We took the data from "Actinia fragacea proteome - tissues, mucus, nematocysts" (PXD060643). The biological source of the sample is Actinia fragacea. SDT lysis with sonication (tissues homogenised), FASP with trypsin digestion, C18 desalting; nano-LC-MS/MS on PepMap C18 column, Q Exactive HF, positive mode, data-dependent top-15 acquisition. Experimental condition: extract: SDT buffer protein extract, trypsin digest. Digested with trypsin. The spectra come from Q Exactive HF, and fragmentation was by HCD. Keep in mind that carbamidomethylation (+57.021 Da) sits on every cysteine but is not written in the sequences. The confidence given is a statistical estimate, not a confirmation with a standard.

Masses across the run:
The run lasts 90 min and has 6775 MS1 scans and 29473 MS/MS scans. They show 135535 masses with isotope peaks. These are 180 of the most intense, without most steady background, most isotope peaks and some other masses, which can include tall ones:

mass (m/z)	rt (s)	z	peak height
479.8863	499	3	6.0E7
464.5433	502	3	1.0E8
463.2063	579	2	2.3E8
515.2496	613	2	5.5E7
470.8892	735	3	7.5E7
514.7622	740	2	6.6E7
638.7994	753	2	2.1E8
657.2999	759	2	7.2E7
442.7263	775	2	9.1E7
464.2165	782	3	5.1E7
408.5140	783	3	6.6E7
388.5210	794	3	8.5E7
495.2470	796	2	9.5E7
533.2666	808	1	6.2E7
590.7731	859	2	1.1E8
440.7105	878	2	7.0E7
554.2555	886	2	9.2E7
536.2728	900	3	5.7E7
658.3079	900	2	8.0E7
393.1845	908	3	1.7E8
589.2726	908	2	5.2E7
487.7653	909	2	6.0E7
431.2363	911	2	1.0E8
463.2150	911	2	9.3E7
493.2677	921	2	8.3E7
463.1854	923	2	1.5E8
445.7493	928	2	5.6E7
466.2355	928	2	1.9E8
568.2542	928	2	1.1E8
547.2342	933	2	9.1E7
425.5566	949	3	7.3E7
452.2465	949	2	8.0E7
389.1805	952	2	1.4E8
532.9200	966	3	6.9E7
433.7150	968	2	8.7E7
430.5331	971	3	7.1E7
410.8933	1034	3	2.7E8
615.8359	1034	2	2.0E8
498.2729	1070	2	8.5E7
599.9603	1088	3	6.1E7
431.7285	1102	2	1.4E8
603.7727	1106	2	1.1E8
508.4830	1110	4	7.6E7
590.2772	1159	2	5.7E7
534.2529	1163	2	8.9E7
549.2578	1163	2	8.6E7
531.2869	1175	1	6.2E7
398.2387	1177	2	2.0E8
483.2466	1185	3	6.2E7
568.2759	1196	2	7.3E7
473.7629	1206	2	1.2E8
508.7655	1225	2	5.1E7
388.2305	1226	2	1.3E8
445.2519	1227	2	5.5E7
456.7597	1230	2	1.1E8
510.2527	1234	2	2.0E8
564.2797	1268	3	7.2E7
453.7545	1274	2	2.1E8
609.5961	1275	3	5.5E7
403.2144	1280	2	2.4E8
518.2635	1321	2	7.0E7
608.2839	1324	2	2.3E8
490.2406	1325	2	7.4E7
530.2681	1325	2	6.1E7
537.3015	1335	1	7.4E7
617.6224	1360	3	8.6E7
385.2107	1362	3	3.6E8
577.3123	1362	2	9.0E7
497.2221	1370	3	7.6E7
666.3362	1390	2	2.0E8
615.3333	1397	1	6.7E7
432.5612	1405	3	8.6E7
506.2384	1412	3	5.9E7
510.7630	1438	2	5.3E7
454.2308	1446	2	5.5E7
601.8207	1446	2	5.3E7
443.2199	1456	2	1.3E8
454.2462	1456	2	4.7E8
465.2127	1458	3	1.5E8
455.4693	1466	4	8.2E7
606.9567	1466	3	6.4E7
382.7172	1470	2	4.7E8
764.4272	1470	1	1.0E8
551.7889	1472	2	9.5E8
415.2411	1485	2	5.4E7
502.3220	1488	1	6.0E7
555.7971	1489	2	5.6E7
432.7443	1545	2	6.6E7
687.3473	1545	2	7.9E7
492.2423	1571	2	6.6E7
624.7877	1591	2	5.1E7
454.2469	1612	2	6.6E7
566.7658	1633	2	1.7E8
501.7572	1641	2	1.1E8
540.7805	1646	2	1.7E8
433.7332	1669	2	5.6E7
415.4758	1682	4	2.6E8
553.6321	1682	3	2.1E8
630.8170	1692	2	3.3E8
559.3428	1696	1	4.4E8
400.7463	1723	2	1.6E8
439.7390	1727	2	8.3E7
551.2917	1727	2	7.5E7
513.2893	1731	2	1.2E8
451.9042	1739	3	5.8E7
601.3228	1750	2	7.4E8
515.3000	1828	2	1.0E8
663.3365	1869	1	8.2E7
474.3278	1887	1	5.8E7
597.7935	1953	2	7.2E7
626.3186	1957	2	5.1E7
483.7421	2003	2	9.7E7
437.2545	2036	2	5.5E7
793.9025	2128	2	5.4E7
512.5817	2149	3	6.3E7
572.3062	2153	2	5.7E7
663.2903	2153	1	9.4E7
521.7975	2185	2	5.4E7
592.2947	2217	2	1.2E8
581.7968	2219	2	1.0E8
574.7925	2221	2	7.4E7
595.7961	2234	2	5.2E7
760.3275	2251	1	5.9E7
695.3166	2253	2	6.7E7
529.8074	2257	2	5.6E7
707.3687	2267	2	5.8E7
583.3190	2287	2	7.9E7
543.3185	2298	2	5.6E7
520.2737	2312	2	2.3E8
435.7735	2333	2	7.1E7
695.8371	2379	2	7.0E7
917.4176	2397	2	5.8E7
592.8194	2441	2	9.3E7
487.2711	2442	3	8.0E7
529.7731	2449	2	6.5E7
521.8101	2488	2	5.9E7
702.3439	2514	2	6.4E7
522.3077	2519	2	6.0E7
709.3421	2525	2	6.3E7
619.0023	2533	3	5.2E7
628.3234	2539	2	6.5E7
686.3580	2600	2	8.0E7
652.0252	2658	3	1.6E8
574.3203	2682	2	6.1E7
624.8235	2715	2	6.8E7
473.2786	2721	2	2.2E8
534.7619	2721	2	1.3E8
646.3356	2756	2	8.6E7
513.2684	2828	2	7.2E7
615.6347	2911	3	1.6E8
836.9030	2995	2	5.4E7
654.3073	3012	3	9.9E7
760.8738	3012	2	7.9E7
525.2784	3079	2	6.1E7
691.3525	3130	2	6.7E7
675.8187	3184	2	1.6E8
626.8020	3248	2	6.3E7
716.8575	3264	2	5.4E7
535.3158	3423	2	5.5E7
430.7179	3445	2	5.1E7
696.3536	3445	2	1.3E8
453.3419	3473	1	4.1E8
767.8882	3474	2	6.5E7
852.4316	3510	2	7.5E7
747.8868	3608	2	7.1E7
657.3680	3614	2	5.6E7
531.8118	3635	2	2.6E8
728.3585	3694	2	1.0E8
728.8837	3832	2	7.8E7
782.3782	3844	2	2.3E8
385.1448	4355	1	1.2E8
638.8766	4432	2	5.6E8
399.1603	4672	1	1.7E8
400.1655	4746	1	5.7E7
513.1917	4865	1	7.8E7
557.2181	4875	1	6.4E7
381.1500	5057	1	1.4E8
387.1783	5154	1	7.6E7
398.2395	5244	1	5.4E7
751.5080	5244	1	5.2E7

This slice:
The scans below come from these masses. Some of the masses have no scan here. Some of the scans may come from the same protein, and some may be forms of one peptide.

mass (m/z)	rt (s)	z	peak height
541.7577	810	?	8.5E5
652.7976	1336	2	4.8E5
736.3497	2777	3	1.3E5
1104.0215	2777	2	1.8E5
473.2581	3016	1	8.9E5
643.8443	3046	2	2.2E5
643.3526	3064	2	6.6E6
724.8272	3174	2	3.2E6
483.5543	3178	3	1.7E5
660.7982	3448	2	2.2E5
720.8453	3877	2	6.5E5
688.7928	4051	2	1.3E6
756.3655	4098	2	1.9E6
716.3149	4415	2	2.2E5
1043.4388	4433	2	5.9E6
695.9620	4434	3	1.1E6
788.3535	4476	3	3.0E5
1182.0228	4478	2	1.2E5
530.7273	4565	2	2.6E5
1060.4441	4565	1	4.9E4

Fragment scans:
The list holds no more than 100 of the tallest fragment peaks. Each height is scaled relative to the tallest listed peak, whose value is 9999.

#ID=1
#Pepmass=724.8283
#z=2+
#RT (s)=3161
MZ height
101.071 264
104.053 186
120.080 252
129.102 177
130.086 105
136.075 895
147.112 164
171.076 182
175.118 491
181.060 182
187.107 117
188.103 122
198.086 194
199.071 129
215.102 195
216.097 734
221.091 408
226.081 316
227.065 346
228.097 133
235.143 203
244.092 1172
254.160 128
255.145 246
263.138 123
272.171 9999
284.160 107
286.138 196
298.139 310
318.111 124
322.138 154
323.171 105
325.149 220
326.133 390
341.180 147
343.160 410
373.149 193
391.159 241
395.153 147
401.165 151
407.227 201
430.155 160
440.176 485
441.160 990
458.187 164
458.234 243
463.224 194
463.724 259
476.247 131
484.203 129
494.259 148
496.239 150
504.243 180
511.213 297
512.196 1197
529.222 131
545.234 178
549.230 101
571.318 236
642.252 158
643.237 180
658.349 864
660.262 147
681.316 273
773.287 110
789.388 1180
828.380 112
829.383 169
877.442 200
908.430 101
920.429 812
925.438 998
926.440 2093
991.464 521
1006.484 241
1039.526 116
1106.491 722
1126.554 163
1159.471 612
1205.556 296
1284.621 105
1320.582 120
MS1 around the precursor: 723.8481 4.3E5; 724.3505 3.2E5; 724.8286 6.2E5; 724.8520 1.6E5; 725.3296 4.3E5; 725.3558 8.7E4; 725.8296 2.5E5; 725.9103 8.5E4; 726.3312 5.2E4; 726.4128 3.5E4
Fragment annotation:
| m/z | ion |
|---|---|
| 175.118 | y1 |
| 272.171 | y2 |
| 458.234 | y4 |
| 571.318 | y5 |
| 658.349 | y6 |
| 789.388 | y7 |
| 920.429 | y8 |
| 991.464 | y9 |
| 496.239 | y9 2+ |
| 1106.491 | y10 |
| 1205.556 | y11 |
| 1320.582 | y12 |
| 244.092 | b2 |
| 343.160 | b3 |
| 458.187 | b4 |
| 529.222 | b5 |
| 660.262 | b6 |
| 254.160 | y2-H2O |
| 255.145 | y2-NH3 |
| 545.234 | y10-NH3 2+ |
| 226.081 | b2-H2O |
| 227.065 | b2-NH3 |
| 325.149 | b3-H2O |
| 326.133 | b3-NH3 |
| 440.176 | b4-H2O |
| 441.160 | b4-NH3 |
| 511.213 | b5-H2O |
| 512.196 | b5-NH3 |
| 642.252 | b6-H2O |
| 643.237 | b6-NH3 |
| 773.287 | b7-H2O |
| 1159.471 | b11-H2O |
| 101.071 | a1 |
| 216.097 | a2 |
| 187.107 | DV-CO internal |
| 215.102 | DV internal |
| 286.138 | VDA internal |
| 318.111 | DAM internal |
| 401.165 | DVDA internal |
| 104.053 | immonium M |
Proposed peptides:
1) QDVDAMMSLADPR	very high, 99%

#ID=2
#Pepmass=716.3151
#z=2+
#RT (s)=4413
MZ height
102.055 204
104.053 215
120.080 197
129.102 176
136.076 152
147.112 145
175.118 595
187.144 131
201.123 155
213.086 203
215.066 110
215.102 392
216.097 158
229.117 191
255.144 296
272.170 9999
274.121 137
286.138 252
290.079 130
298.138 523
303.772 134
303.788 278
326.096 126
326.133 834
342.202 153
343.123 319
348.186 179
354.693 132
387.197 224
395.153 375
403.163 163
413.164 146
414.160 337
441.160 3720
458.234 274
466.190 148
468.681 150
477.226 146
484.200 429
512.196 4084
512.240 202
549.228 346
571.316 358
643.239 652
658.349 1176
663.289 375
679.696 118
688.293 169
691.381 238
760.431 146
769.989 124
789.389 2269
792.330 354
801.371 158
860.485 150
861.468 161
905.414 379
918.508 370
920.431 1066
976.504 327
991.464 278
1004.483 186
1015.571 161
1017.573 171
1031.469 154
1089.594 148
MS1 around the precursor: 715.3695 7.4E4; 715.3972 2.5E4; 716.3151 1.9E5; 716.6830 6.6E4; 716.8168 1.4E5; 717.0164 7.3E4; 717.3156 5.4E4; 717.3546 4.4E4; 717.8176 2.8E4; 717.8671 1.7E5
Relative to scan 1, the neutral mass is about 17.03 Da lighter. Recurring here: scan 1's y1, y2, y4, y5, y6, y7, y8 and y9. Shifted by that mass: that scan's b3 to 326.133, b4 to 441.160, b5 to 512.196, b6 to 643.239.
Fragment annotation:
| m/z | ion |
|---|---|
| 175.118 | y1 |
| 272.170 | y2 |
| 387.197 | y3 |
| 458.234 | y4 |
| 571.316 | y5 |
| 658.349 | y6 |
| 789.389 | y7 |
| 920.431 | y8 |
| 991.464 | y9 |
| 326.133 | b3 |
| 441.160 | b4 |
| 512.196 | b5 |
| 643.239 | b6 |
| 255.144 | y2-NH3 |
| 298.138 | a3 |
| 413.164 | a4 |
| 484.200 | a5 |
| 201.123 | SL internal |
| 213.086 | DP internal |
| 215.102 | DV internal |
| 286.138 | VDA internal |
| 104.053 | immonium M |
Proposed peptides:
1) (-17.03)-QDVDAMMSLADPR	very high, 99%

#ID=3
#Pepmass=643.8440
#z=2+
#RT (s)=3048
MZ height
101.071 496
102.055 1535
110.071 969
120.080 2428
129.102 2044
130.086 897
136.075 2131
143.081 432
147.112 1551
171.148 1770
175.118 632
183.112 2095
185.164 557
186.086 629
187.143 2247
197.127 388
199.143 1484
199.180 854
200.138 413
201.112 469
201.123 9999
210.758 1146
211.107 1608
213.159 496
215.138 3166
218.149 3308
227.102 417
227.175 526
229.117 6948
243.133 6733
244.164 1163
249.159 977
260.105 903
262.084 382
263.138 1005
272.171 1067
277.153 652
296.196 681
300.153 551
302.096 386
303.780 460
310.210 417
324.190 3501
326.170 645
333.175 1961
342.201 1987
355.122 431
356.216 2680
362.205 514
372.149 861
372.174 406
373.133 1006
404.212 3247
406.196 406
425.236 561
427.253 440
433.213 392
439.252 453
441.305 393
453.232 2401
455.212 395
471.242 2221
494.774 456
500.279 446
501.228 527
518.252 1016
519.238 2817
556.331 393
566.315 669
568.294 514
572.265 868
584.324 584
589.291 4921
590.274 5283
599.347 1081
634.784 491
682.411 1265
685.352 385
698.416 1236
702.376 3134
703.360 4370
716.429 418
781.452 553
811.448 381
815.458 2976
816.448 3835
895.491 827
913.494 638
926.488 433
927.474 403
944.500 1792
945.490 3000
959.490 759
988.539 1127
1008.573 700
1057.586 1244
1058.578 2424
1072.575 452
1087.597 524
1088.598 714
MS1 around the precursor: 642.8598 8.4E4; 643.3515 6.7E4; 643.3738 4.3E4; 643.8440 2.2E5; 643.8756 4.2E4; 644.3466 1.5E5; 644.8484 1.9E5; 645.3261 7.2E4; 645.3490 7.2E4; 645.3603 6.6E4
Fragment annotation:
| m/z | ion |
|---|---|
| 147.112 | y1 |
| 218.149 | y2 |
| 333.175 | y3 |
| 404.212 | y4 |
| 519.238 | y5 |
| 590.274 | y6 |
| 703.360 | y7 |
| 816.448 | y8 |
| 945.490 | y9 |
| 229.117 | b2 |
| 342.201 | b3 |
| 471.242 | b4 |
| 584.324 | b5 |
| 129.102 | y1-H2O |
| 130.086 | y1-NH3 |
| 200.138 | y2-H2O |
| 501.228 | y5-H2O |
| 572.265 | y6-H2O |
| 685.352 | y7-H2O |
| 927.474 | y9-H2O |
| 211.107 | b2-H2O |
| 324.190 | b3-H2O |
| 453.232 | b4-H2O |
| 566.315 | b5-H2O |
| 102.055 | a1 |
| 201.123 | a2 |
| 556.331 | a5 |
| 185.164 | VL-CO internal |
| 199.180 | LI-CO internal |
| 213.159 | VL internal |
| 215.138 | LE-CO internal |
| 227.175 | LI internal |
| 243.133 | LE internal |
| 300.153 | IAN(+0.98) internal |
| 302.096 | N(+0.98)AD internal |
| 356.216 | LEL internal |
| 373.133 | AN(+0.98)AD internal |
| 427.253 | ELIA internal |
Proposed peptides:
1) EVLELIAN(+0.98)ADAK	high, 95%

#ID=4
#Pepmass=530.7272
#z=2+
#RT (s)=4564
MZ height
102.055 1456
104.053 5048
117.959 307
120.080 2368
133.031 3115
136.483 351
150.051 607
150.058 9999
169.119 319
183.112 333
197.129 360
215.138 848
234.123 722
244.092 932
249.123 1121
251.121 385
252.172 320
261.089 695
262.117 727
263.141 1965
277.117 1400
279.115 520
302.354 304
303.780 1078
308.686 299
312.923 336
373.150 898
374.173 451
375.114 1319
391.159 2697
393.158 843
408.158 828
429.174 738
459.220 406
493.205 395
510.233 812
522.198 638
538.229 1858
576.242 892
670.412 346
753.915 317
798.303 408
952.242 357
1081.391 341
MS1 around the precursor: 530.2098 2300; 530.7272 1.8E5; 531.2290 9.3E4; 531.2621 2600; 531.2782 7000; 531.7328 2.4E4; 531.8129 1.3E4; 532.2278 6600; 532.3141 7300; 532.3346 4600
Fragment annotation:
| m/z | ion |
|---|---|
| 150.058 | y1 |
| 263.141 | y2 |
| 277.117 | b2 |
| 391.159 | b3 |
| 538.229 | b4 |
| 798.303 | b6 |
| 374.173 | y3-H2O |
| 373.150 | b3-H2O |
| 249.123 | a2 |
| 510.233 | a4 |
| 234.123 | NF-CO internal |
| 244.092 | EN internal |
| 251.121 | FM-CO internal |
| 261.089 | ME internal |
| 262.117 | NF internal |
| 279.115 | FM internal |
| 393.158 | NFM internal |
| 408.158 | FME internal |
| 522.198 | ENFM internal |
| 102.055 | immonium E |
| 104.053 | immonium M |
| 120.080 | immonium F |
Proposed peptides:
1) FENFMELM	very high, 98%

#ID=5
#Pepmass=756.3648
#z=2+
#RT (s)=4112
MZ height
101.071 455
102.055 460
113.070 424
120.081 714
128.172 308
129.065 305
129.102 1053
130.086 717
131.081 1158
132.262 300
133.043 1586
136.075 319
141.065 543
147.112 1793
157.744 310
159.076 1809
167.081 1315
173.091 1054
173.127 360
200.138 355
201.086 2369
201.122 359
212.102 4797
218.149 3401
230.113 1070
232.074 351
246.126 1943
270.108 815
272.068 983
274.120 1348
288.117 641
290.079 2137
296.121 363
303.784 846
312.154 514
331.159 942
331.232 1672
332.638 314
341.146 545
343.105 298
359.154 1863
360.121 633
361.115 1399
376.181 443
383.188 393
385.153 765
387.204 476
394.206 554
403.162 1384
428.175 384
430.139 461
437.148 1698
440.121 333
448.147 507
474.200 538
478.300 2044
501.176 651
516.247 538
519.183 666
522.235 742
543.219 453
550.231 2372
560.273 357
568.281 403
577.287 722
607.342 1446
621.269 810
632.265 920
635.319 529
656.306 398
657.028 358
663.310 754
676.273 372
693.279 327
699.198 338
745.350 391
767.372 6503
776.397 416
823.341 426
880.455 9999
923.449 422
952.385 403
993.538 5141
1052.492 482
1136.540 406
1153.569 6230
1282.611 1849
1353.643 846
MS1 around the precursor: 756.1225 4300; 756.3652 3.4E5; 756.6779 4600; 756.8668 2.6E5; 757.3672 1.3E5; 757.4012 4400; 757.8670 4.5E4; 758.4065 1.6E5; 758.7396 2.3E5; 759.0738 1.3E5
Fragment annotation:
| m/z | ion |
|---|---|
| 147.112 | y1 |
| 218.149 | y2 |
| 331.232 | y3 |
| 478.300 | y4 |
| 607.342 | y5 |
| 767.372 | y6 |
| 880.455 | y7 |
| 993.538 | y8 |
| 1153.569 | y9 |
| 577.287 | y9 2+ |
| 1282.611 | y10 |
| 1353.643 | y11 |
| 159.076 | b2 |
| 230.113 | b3 |
| 359.154 | b4 |
| 519.183 | b5 |
| 632.265 | b6 |
| 745.350 | b7 |
| 129.102 | y1-H2O |
| 130.086 | y1-NH3 |
| 200.138 | y2-H2O |
| 201.122 | y2-NH3 |
| 1136.540 | y9-NH3 |
| 568.281 | y9-H2O 2+ |
| 141.065 | b2-H2O |
| 212.102 | b3-H2O |
| 341.146 | b4-H2O |
| 501.176 | b5-H2O |
| 131.081 | a2 |
| 331.159 | a4 |
| 173.091 | AE-CO internal |
| 201.086 | AE internal |
| 246.126 | CI-CO internal |
| 270.108 | SAE-H2O internal |
| 272.068 | EC-H2O internal |
| 274.120 | CI internal |
| 288.117 | SAE internal |
| 290.079 | EC internal |
| 343.105 | AEC-H2O internal |
| 361.115 | AEC internal |
| 385.153 | ECI-H2O internal |
| 387.204 | CIL internal |
| 403.162 | ECI internal |
| 437.148 | CEF internal |
| 448.147 | SAEC internal |
| 474.200 | AECI internal |
| 516.247 | ECIL internal |
| 550.231 | LCEF internal |
| 102.055 | immonium E |
| 120.081 | immonium F |
| 133.043 | immonium C(cam) |
Proposed peptides:
1) ASAECILCEFIAK	very high, 99%

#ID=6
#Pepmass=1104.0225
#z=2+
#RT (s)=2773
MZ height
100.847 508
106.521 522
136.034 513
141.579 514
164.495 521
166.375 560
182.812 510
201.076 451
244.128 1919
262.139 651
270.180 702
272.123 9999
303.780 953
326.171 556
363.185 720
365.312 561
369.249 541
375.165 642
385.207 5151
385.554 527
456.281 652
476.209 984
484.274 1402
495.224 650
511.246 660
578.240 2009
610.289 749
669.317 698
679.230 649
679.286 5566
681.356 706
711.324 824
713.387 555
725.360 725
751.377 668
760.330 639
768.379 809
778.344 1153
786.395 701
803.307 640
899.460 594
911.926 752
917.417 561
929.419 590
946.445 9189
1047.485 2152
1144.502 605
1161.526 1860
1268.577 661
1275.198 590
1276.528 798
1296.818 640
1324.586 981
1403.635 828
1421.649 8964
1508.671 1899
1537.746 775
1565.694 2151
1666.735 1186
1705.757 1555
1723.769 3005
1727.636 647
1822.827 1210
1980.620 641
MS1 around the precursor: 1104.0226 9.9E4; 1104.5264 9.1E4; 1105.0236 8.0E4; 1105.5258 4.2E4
Fragment annotation:
| m/z | ion |
|---|---|
| 262.139 | y2 |
| 578.240 | y5 |
| 679.286 | y6 |
| 778.344 | y7 |
| 946.445 | y9 |
| 1047.485 | y10 |
| 1161.526 | y11 |
| 1324.586 | y12 |
| 1421.649 | y13 |
| 711.324 | y13 2+ |
| 1508.671 | y14 |
| 1565.694 | y15 |
| 1666.735 | y16 |
| 1723.769 | y17 |
| 1822.827 | y18 |
| 911.926 | y18 2+ |
| 272.123 | b3 |
| 385.207 | b4 |
| 484.274 | b5 |
| 786.395 | b9 |
| 760.330 | y7-H2O |
| 929.419 | y9-NH3 |
| 1144.502 | y11-NH3 |
| 1403.635 | y13-H2O |
| 1705.757 | y17-H2O |
| 681.356 | b8-H2O |
| 768.379 | b9-H2O |
| 244.128 | a3 |
| 456.281 | a5 |
| 270.180 | GVI internal |
| 369.249 | GVIV internal |
| 375.165 | PYN internal |
| 476.209 | PYNT internal |
Proposed peptides:
1) DGVIVGTGSPYNTPAVTSNDDK	very high, 99%

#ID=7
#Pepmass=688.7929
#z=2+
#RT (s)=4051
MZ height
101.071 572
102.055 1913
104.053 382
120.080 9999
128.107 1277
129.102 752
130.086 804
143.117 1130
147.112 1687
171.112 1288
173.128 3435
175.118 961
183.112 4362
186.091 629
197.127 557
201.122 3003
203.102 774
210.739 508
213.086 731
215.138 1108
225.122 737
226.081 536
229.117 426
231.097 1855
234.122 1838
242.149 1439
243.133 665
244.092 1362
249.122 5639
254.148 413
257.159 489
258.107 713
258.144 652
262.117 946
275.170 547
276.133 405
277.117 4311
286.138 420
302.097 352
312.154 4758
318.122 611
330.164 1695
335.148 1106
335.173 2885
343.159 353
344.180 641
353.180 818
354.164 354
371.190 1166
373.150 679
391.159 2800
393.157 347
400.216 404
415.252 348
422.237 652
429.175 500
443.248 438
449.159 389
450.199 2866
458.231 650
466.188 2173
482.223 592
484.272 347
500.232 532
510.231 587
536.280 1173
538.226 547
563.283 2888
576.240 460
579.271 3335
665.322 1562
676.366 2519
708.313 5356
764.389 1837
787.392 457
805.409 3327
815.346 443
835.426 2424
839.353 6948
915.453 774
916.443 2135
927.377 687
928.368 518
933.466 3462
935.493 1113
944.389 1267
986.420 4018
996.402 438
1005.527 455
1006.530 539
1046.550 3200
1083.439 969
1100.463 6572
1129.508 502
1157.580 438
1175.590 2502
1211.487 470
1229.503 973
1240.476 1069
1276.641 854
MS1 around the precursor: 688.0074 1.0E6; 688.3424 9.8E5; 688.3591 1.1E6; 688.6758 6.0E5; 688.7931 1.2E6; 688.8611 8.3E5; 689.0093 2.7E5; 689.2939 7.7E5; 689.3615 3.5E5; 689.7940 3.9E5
Relative to scan 4, the neutral mass is about 316.13 Da heavier. Shared peaks include scan 4's b2, b3 and b4. Moved by the same mass: scan 4's y1 to 466.188 (y3 here), y2 to 579.271 (y4 here).
Fragment annotation:
| m/z | ion |
|---|---|
| 175.118 | y1 |
| 335.148 | y2 |
| 466.188 | y3 |
| 579.271 | y4 |
| 708.313 | y5 |
| 839.353 | y6 |
| 986.420 | y7 |
| 1100.463 | y8 |
| 1229.503 | y9 |
| 277.117 | b2 |
| 391.159 | b3 |
| 538.226 | b4 |
| 318.122 | y2-NH3 |
| 449.159 | y3-NH3 |
| 1083.439 | y8-NH3 |
| 1211.487 | y9-H2O |
| 373.150 | b3-H2O |
| 249.122 | a2 |
| 510.231 | a4 |
| 393.157 | NFM internal |
| 102.055 | immonium E |
| 104.053 | immonium M |
| 120.080 | immonium F |
Proposed peptides:
1) FENFMELMCR	very high, 99%
Probable second peptide in the scan: VTELQEIIDGMK, 2+, precursor 688.36. Ions: y1 147.112, b2 201.122, b3 330.164, y3 335.173, b4 443.248, y4 450.199, y5 563.283, y6 676.366, y7 805.409, y8 933.466, y9 1046.550, y10 1175.590, y11 1276.641

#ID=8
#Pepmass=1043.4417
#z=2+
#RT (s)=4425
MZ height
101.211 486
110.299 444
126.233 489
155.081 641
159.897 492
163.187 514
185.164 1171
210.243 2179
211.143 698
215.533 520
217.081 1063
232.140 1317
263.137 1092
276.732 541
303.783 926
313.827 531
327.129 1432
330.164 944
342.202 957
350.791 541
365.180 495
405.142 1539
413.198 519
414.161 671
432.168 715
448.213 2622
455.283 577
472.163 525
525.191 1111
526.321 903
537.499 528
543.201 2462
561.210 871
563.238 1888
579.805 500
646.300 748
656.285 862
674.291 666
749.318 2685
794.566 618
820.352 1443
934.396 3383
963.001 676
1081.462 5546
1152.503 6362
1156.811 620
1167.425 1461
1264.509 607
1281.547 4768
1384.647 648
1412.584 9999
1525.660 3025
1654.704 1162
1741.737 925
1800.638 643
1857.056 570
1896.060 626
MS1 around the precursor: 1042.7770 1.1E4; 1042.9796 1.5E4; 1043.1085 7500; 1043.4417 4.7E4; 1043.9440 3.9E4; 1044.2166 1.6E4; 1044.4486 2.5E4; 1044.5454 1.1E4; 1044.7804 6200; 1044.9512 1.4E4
Fragment annotation:
| m/z | ion |
|---|---|
| 232.140 | y2 |
| 448.213 | y4 |
| 563.238 | y5 |
| 749.318 | y6 |
| 820.352 | y7 |
| 934.396 | y8 |
| 1081.462 | y9 |
| 1152.503 | y10 |
| 1281.547 | y11 |
| 1412.584 | y12 |
| 1525.660 | y13 |
| 1654.704 | y14 |
| 1741.737 | y15 |
| 432.168 | b5 |
| 561.210 | b6 |
| 674.291 | b7 |
| 1264.509 | y11-NH3 |
| 327.129 | b4-H2O |
| 414.161 | b5-H2O |
| 543.201 | b6-H2O |
| 656.285 | b7-H2O |
| 646.300 | a7 |
| 217.081 | SE internal |
| 330.164 | SEI internal |
Proposed peptides:
1) AGSESEIMEAFNAWDSEGR	very high, 99%

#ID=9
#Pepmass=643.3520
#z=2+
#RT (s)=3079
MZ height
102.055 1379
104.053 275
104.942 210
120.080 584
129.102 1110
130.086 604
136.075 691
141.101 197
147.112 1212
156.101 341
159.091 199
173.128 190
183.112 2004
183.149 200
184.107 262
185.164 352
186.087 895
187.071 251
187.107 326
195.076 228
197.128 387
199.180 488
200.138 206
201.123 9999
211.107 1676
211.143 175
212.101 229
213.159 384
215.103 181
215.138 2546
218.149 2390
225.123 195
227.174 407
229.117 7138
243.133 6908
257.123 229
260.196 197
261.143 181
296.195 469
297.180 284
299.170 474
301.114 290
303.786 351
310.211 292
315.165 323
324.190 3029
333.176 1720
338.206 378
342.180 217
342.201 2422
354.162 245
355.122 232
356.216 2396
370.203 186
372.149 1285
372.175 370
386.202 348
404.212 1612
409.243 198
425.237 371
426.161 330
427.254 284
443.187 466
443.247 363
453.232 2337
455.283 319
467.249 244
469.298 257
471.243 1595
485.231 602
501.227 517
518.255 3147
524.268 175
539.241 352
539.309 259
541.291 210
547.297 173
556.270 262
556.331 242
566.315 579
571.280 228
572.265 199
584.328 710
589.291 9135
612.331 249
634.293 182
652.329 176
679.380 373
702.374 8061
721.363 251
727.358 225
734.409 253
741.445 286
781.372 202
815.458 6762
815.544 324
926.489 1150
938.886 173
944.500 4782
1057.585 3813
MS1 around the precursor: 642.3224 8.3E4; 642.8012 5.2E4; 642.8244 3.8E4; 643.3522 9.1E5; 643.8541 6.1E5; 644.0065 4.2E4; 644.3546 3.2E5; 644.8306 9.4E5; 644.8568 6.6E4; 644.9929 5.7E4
Against scan 3, this peptide measures about 0.98 Da lighter. Shared peaks include that scan's b2, b3, b4, b5, y1, y2, y3 and y4. Shifted by that mass: that scan's y5 to 518.255, y6 to 589.291, y7 to 702.374, y8 to 815.458, y9 to 944.500.
Fragment annotation:
| m/z | ion |
|---|---|
| 147.112 | y1 |
| 218.149 | y2 |
| 333.176 | y3 |
| 404.212 | y4 |
| 518.255 | y5 |
| 589.291 | y6 |
| 702.374 | y7 |
| 815.458 | y8 |
| 944.500 | y9 |
| 1057.585 | y10 |
| 229.117 | b2 |
| 342.201 | b3 |
| 471.243 | b4 |
| 584.328 | b5 |
| 129.102 | y1-H2O |
| 130.086 | y1-NH3 |
| 200.138 | y2-H2O |
| 315.165 | y3-H2O |
| 386.202 | y4-H2O |
| 501.227 | y5-NH3 |
| 571.280 | y6-H2O |
| 572.265 | y6-NH3 |
| 926.489 | y9-H2O |
| 211.107 | b2-H2O |
| 324.190 | b3-H2O |
| 453.232 | b4-H2O |
| 566.315 | b5-H2O |
| 102.055 | a1 |
| 201.123 | a2 |
| 443.247 | a4 |
| 556.331 | a5 |
| 185.164 | VL-CO internal |
| 186.087 | AN internal |
| 187.071 | AD internal |
| 199.180 | LI-CO internal |
| 213.159 | VL internal |
| 215.138 | LE-CO internal |
| 225.123 | LE-H2O internal |
| 227.174 | LI internal |
| 243.133 | LE internal |
| 257.123 | ANA internal |
| 299.170 | IAN internal |
| 301.114 | NAD internal |
| 338.206 | LEL-H2O internal |
| 356.216 | LEL internal |
| 372.149 | ANAD internal |
| 427.254 | ELIA internal |
| 455.283 | VLEL internal |
| 469.298 | LELI internal |
Proposed peptides:
1) EVLELIANADAK	very high, 99%

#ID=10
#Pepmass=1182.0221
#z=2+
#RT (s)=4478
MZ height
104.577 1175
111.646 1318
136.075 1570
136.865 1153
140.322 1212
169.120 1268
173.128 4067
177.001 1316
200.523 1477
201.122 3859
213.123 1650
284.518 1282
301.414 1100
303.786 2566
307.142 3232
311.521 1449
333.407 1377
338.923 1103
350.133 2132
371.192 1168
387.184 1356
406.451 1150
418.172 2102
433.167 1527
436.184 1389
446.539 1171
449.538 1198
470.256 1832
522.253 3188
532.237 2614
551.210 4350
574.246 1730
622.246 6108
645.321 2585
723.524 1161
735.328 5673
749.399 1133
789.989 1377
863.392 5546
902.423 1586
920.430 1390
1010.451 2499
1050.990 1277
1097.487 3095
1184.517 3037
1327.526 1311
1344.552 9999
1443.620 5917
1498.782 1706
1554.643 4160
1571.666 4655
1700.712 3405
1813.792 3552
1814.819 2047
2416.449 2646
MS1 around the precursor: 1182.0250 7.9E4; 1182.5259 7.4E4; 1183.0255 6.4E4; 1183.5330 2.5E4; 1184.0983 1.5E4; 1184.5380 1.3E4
Fragment annotation:
| m/z | ion |
|---|---|
| 307.142 | y2 |
| 436.184 | y3 |
| 551.210 | y4 |
| 622.246 | y5 |
| 735.328 | y6 |
| 863.392 | y8 |
| 1010.451 | y9 |
| 1097.487 | y10 |
| 1184.517 | y11 |
| 1344.552 | y12 |
| 1443.620 | y13 |
| 1571.666 | y14 |
| 1700.712 | y15 |
| 1813.792 | y16 |
| 201.122 | b2 |
| 387.184 | b4 |
| 920.430 | b8 |
| 418.172 | y3-H2O |
| 1327.526 | y12-NH3 |
| 1554.643 | y14-NH3 |
| 532.237 | b5-H2O |
| 645.321 | b6-H2O |
| 902.423 | b8-H2O |
| 173.128 | a2 |
| 350.133 | EGY internal |
| 371.192 | LEQ internal |
| 470.256 | LEQV internal |
| 136.075 | immonium Y |
Proposed peptides:
1) TVEGYLEQVCSSFGALADECK	very high, 99%

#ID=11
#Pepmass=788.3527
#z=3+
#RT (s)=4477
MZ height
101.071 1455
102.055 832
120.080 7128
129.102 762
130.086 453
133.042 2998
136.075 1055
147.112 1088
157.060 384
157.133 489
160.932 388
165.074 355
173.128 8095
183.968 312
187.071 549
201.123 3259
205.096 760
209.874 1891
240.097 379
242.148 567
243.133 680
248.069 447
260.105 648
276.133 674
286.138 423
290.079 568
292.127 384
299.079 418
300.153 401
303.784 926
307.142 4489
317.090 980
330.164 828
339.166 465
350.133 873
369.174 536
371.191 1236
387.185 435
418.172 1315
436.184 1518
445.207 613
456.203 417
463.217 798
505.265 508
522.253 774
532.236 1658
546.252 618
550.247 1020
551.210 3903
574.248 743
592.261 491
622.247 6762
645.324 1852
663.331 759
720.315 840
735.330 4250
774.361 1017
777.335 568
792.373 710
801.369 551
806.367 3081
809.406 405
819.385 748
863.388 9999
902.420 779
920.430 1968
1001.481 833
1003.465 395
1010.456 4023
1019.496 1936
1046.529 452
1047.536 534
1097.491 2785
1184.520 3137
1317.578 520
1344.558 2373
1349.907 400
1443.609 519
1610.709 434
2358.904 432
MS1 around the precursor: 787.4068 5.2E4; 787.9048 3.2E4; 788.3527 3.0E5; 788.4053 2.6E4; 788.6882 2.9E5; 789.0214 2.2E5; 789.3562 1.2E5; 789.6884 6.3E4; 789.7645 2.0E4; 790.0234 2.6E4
The same neutral mass as scan 10, at another charge and at about the same time. The peaks in common include scan 10's y5, y6, y8, y9, y10, y11, y12 and y13.
Fragment annotation:
| m/z | ion |
|---|---|
| 147.112 | y1 |
| 307.142 | y2 |
| 436.184 | y3 |
| 551.210 | y4 |
| 622.247 | y5 |
| 735.330 | y6 |
| 806.367 | y7 |
| 863.388 | y8 |
| 1010.456 | y9 |
| 1097.491 | y10 |
| 1184.520 | y11 |
| 1344.558 | y12 |
| 1443.609 | y13 |
| 201.123 | b2 |
| 330.164 | b3 |
| 387.185 | b4 |
| 550.247 | b5 |
| 663.331 | b6 |
| 792.373 | b7 |
| 920.430 | b8 |
| 1019.496 | b9 |
| 129.102 | y1-H2O |
| 130.086 | y1-NH3 |
| 418.172 | y3-H2O |
| 777.335 | y14-H2O 2+ |
| 369.174 | b4-H2O |
| 532.236 | b5-H2O |
| 645.324 | b6-H2O |
| 774.361 | b7-H2O |
| 902.420 | b8-H2O |
| 1001.481 | b9-H2O |
| 1610.709 | b15-H2O |
| 173.128 | a2 |
| 522.253 | a5 |
| 187.071 | EG internal |
| 205.096 | FG internal |
| 242.148 | GAL internal |
| 243.133 | LE internal |
| 248.069 | CS internal |
| 260.105 | VC internal |
| 276.133 | FGA internal |
| 286.138 | VEG internal |
| 290.079 | EC internal |
| 292.127 | SFG internal |
| 300.153 | LAD internal |
| 350.133 | EGY internal |
| 371.191 | LEQ internal |
| 463.217 | EGYL internal |
| 101.071 | immonium Q |
| 102.055 | immonium E |
| 120.080 | immonium F |
| 133.042 | immonium C(cam) |
| 136.075 | immonium Y |
Proposed peptides:
1) TVEGYLEQVCSSFGALADECK	very high, 99%

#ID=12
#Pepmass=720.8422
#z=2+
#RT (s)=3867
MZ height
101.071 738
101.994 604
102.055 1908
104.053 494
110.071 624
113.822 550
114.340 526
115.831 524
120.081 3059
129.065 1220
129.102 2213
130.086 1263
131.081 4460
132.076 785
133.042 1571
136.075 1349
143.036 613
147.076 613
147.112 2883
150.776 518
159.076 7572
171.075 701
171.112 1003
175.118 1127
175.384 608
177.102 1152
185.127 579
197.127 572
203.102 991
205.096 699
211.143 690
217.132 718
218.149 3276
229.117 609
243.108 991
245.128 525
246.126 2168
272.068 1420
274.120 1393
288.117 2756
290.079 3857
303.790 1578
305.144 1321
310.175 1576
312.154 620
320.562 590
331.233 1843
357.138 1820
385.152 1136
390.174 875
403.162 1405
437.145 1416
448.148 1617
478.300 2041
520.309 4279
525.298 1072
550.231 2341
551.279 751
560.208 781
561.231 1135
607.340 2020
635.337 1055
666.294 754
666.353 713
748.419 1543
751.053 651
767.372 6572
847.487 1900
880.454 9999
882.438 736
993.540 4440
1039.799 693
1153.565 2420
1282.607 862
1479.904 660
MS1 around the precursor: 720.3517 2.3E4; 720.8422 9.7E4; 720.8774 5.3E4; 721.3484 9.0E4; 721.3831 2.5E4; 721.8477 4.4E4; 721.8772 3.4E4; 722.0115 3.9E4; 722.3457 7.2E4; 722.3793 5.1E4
Relative to scan 5, the neutral mass is about 71.05 Da lighter. Recurring here: scan 5's y3, y4, y5, y6, y7, y8, y9 and y10. Shifted by that mass: scan 5's b4 to 288.117 (b3 here), b5 to 448.148 (b4 here), b6 to 561.231 (b5 here).
Fragment annotation:
| m/z | ion |
|---|---|
| 147.112 | y1 |
| 218.149 | y2 |
| 331.233 | y3 |
| 478.300 | y4 |
| 607.340 | y5 |
| 767.372 | y6 |
| 880.454 | y7 |
| 993.540 | y8 |
| 1153.565 | y9 |
| 1282.607 | y10 |
| 159.076 | b2 |
| 288.117 | b3 |
| 448.148 | b4 |
| 561.231 | b5 |
| 129.102 | y1-H2O |
| 130.086 | y1-NH3 |
| 131.081 | a2 |
| 185.127 | IA internal |
| 246.126 | CI-CO internal |
| 272.068 | EC-H2O internal |
| 274.120 | CI internal |
| 290.079 | EC internal |
| 385.152 | ECI-H2O internal |
| 403.162 | ECI internal |
| 437.145 | CEF internal |
| 550.231 | LCEF internal |
| 102.055 | immonium E |
| 120.081 | immonium F |
| 133.042 | immonium C(cam) |
Proposed peptides:
1) SAECILCEFIAK	very high, 99%

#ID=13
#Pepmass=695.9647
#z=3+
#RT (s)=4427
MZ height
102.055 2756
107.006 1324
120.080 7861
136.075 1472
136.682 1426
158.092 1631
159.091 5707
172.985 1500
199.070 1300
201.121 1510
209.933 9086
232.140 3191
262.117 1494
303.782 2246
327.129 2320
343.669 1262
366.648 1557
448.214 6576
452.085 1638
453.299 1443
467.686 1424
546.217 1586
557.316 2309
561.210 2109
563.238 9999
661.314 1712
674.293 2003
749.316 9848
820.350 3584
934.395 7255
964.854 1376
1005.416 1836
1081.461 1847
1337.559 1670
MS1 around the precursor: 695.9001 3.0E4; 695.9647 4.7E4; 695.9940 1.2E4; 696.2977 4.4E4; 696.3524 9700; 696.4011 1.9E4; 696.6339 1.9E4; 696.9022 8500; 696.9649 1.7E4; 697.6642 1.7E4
Same neutral mass as scan 8, at another charge and at about the same time. Shared peaks include that scan's b7, y2, y4, y5, y6, y7, y8 and y9.
Fragment annotation:
| m/z | ion |
|---|---|
| 232.140 | y2 |
| 448.214 | y4 |
| 563.238 | y5 |
| 749.316 | y6 |
| 820.350 | y7 |
| 934.395 | y8 |
| 1081.461 | y9 |
| 561.210 | b6 |
| 674.293 | b7 |
| 1005.416 | b10 |
| 1337.559 | b13 |
| 158.092 | y1-NH3 |
| 546.217 | y5-NH3 |
| 366.648 | y6-NH3 2+ |
| 327.129 | b4-H2O |
| 262.117 | FN internal |
| 102.055 | immonium E |
| 120.080 | immonium F |
| 159.091 | immonium W |
Proposed peptides:
1) AGSESEIMEAFNAWDSEGR	very high, 99%

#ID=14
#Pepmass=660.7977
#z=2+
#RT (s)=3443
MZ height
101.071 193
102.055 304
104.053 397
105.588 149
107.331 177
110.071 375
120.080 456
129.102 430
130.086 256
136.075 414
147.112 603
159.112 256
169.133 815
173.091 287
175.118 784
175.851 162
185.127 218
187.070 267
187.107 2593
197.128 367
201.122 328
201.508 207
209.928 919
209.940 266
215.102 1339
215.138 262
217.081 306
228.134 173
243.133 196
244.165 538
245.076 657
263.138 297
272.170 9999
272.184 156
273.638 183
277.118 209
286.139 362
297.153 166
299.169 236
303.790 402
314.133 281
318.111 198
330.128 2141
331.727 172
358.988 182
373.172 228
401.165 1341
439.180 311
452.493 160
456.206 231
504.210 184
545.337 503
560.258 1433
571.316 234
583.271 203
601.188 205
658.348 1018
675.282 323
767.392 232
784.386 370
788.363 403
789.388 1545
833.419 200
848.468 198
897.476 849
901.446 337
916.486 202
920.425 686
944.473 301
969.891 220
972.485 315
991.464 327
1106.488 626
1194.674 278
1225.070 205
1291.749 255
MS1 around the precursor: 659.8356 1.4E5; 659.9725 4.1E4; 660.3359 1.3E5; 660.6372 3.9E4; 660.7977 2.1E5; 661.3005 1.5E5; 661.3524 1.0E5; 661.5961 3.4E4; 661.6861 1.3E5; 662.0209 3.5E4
Relative to scan 1, the neutral mass is about 128.06 Da lighter. Recurring here: that scan's y1, y2, y5, y6, y7, y8, y9 and y10. Shifted by that mass: that scan's b3 to 215.102 (b2 here), b4 to 330.128 (b3 here), b5 to 401.165 (b4 here).
Fragment annotation:
| m/z | ion |
|---|---|
| 175.118 | y1 |
| 272.170 | y2 |
| 571.316 | y5 |
| 658.348 | y6 |
| 789.388 | y7 |
| 920.425 | y8 |
| 991.464 | y9 |
| 1106.488 | y10 |
| 215.102 | b2 |
| 330.128 | b3 |
| 401.165 | b4 |
| 187.107 | a2 |
| 373.172 | a4 |
| 185.127 | LA internal |
| 187.070 | DA internal |
| 201.122 | SL internal |
| 286.139 | VDA internal |
| 318.111 | DAM internal |
| 104.053 | immonium M |
Proposed peptides:
1) DVDAMMSLADPR	very high, 99%

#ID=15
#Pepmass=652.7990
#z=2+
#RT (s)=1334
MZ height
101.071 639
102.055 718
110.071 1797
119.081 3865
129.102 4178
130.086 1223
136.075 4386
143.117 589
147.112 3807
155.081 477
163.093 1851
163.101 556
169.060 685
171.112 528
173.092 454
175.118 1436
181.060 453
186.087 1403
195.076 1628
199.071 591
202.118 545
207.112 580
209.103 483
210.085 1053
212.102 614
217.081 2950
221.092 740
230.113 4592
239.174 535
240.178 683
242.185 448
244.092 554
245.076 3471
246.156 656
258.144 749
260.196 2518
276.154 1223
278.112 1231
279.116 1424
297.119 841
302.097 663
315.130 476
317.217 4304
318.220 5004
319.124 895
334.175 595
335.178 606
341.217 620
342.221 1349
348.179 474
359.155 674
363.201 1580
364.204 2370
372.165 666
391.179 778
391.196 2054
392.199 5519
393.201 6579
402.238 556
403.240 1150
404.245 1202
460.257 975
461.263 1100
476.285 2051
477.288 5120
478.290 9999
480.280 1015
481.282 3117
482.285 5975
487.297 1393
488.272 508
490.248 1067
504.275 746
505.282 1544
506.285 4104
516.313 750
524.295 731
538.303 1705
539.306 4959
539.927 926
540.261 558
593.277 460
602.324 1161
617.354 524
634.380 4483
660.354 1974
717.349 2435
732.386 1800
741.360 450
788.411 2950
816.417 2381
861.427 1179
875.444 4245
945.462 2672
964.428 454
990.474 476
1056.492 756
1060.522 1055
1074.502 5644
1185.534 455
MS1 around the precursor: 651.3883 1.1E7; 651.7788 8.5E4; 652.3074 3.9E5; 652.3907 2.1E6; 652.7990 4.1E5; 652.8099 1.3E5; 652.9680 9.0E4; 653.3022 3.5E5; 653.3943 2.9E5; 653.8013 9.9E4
Fragment annotation:
| m/z | ion |
|---|---|
| 175.118 | y1 |
| 516.313 | y4 |
| 732.386 | y6 |
| 861.427 | y7 |
| 990.474 | y8 |
| 315.130 | b3 |
| 297.119 | b3-H2O |
| 102.055 | a1 |
| 173.092 | a2 |
Proposed peptides:
1) EANEESEEVLR	high, 90%

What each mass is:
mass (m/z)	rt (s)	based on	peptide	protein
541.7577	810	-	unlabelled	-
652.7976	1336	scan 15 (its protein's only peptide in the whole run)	EANEESEEVLR	Uncharacterized protein LOC116307610 (A0A6P8J2C6) (rests on one peptide)
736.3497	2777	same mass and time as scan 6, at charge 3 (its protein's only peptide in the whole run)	DGVIVGTGSPYNTPAVTSNDDK	Hemicentin-1-like (A0A6P8J5L6) (rests on one peptide)
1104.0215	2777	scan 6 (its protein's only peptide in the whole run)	DGVIVGTGSPYNTPAVTSNDDK	Hemicentin-1-like (A0A6P8J5L6) (rests on one peptide)
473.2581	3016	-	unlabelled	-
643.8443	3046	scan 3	EVLELIAN(+0.98)ADAK	Prosaposin-like (A0A6P8I3B0)
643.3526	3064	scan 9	EVLELIANADAK	Prosaposin-like (A0A6P8I3B0)
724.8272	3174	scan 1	QDVDAMMSLADPR	Calmodulin-like protein 12 (A0A6P8IVY0)
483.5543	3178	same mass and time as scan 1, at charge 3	QDVDAMMSLADPR	Calmodulin-like protein 12 (A0A6P8IVY0)
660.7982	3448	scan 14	DVDAMMSLADPR	Calmodulin-like protein 12 (A0A6P8IVY0)
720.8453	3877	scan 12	SAECILCEFIAK	Prosaposin-like (A0A6P8I3B0)
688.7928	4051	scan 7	FENFMELMCR	Calmodulin-like protein 12 (A0A6P8IVY0)
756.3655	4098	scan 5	ASAECILCEFIAK	Prosaposin-like (A0A6P8I3B0)
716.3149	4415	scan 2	(-17.03)-QDVDAMMSLADPR	Calmodulin-like protein 12 (A0A6P8IVY0)
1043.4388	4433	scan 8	AGSESEIMEAFNAWDSEGR	Calmodulin-like protein 12 (A0A6P8IVY0)
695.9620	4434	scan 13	AGSESEIMEAFNAWDSEGR	Calmodulin-like protein 12 (A0A6P8IVY0)
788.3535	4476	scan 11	TVEGYLEQVCSSFGALADECK	Prosaposin-like (A0A6P8I3B0)
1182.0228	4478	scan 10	TVEGYLEQVCSSFGALADECK	Prosaposin-like (A0A6P8I3B0)
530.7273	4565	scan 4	FENFMELM	Calmodulin-like protein 12 (A0A6P8IVY0)
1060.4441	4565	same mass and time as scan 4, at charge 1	FENFMELM	Calmodulin-like protein 12 (A0A6P8IVY0)

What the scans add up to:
- Scans 1, 2, 4, 7, 8, 13 and 14: 5 peptides of Calmodulin-like protein 12 (LOC116305655, A0A6P8IVY0, Actinia tenebrosa). These scans cover residues 247-256, 260-278 and 300-312 of its 327 residues.
- Scans 3, 5, 9, 10, 11 and 12: 4 peptides of Prosaposin-like (LOC116298099, A0A6P8I3B0, Actinia tenebrosa). These scans cover residues 85-105, 176-188 and 328-339 of its 398 residues.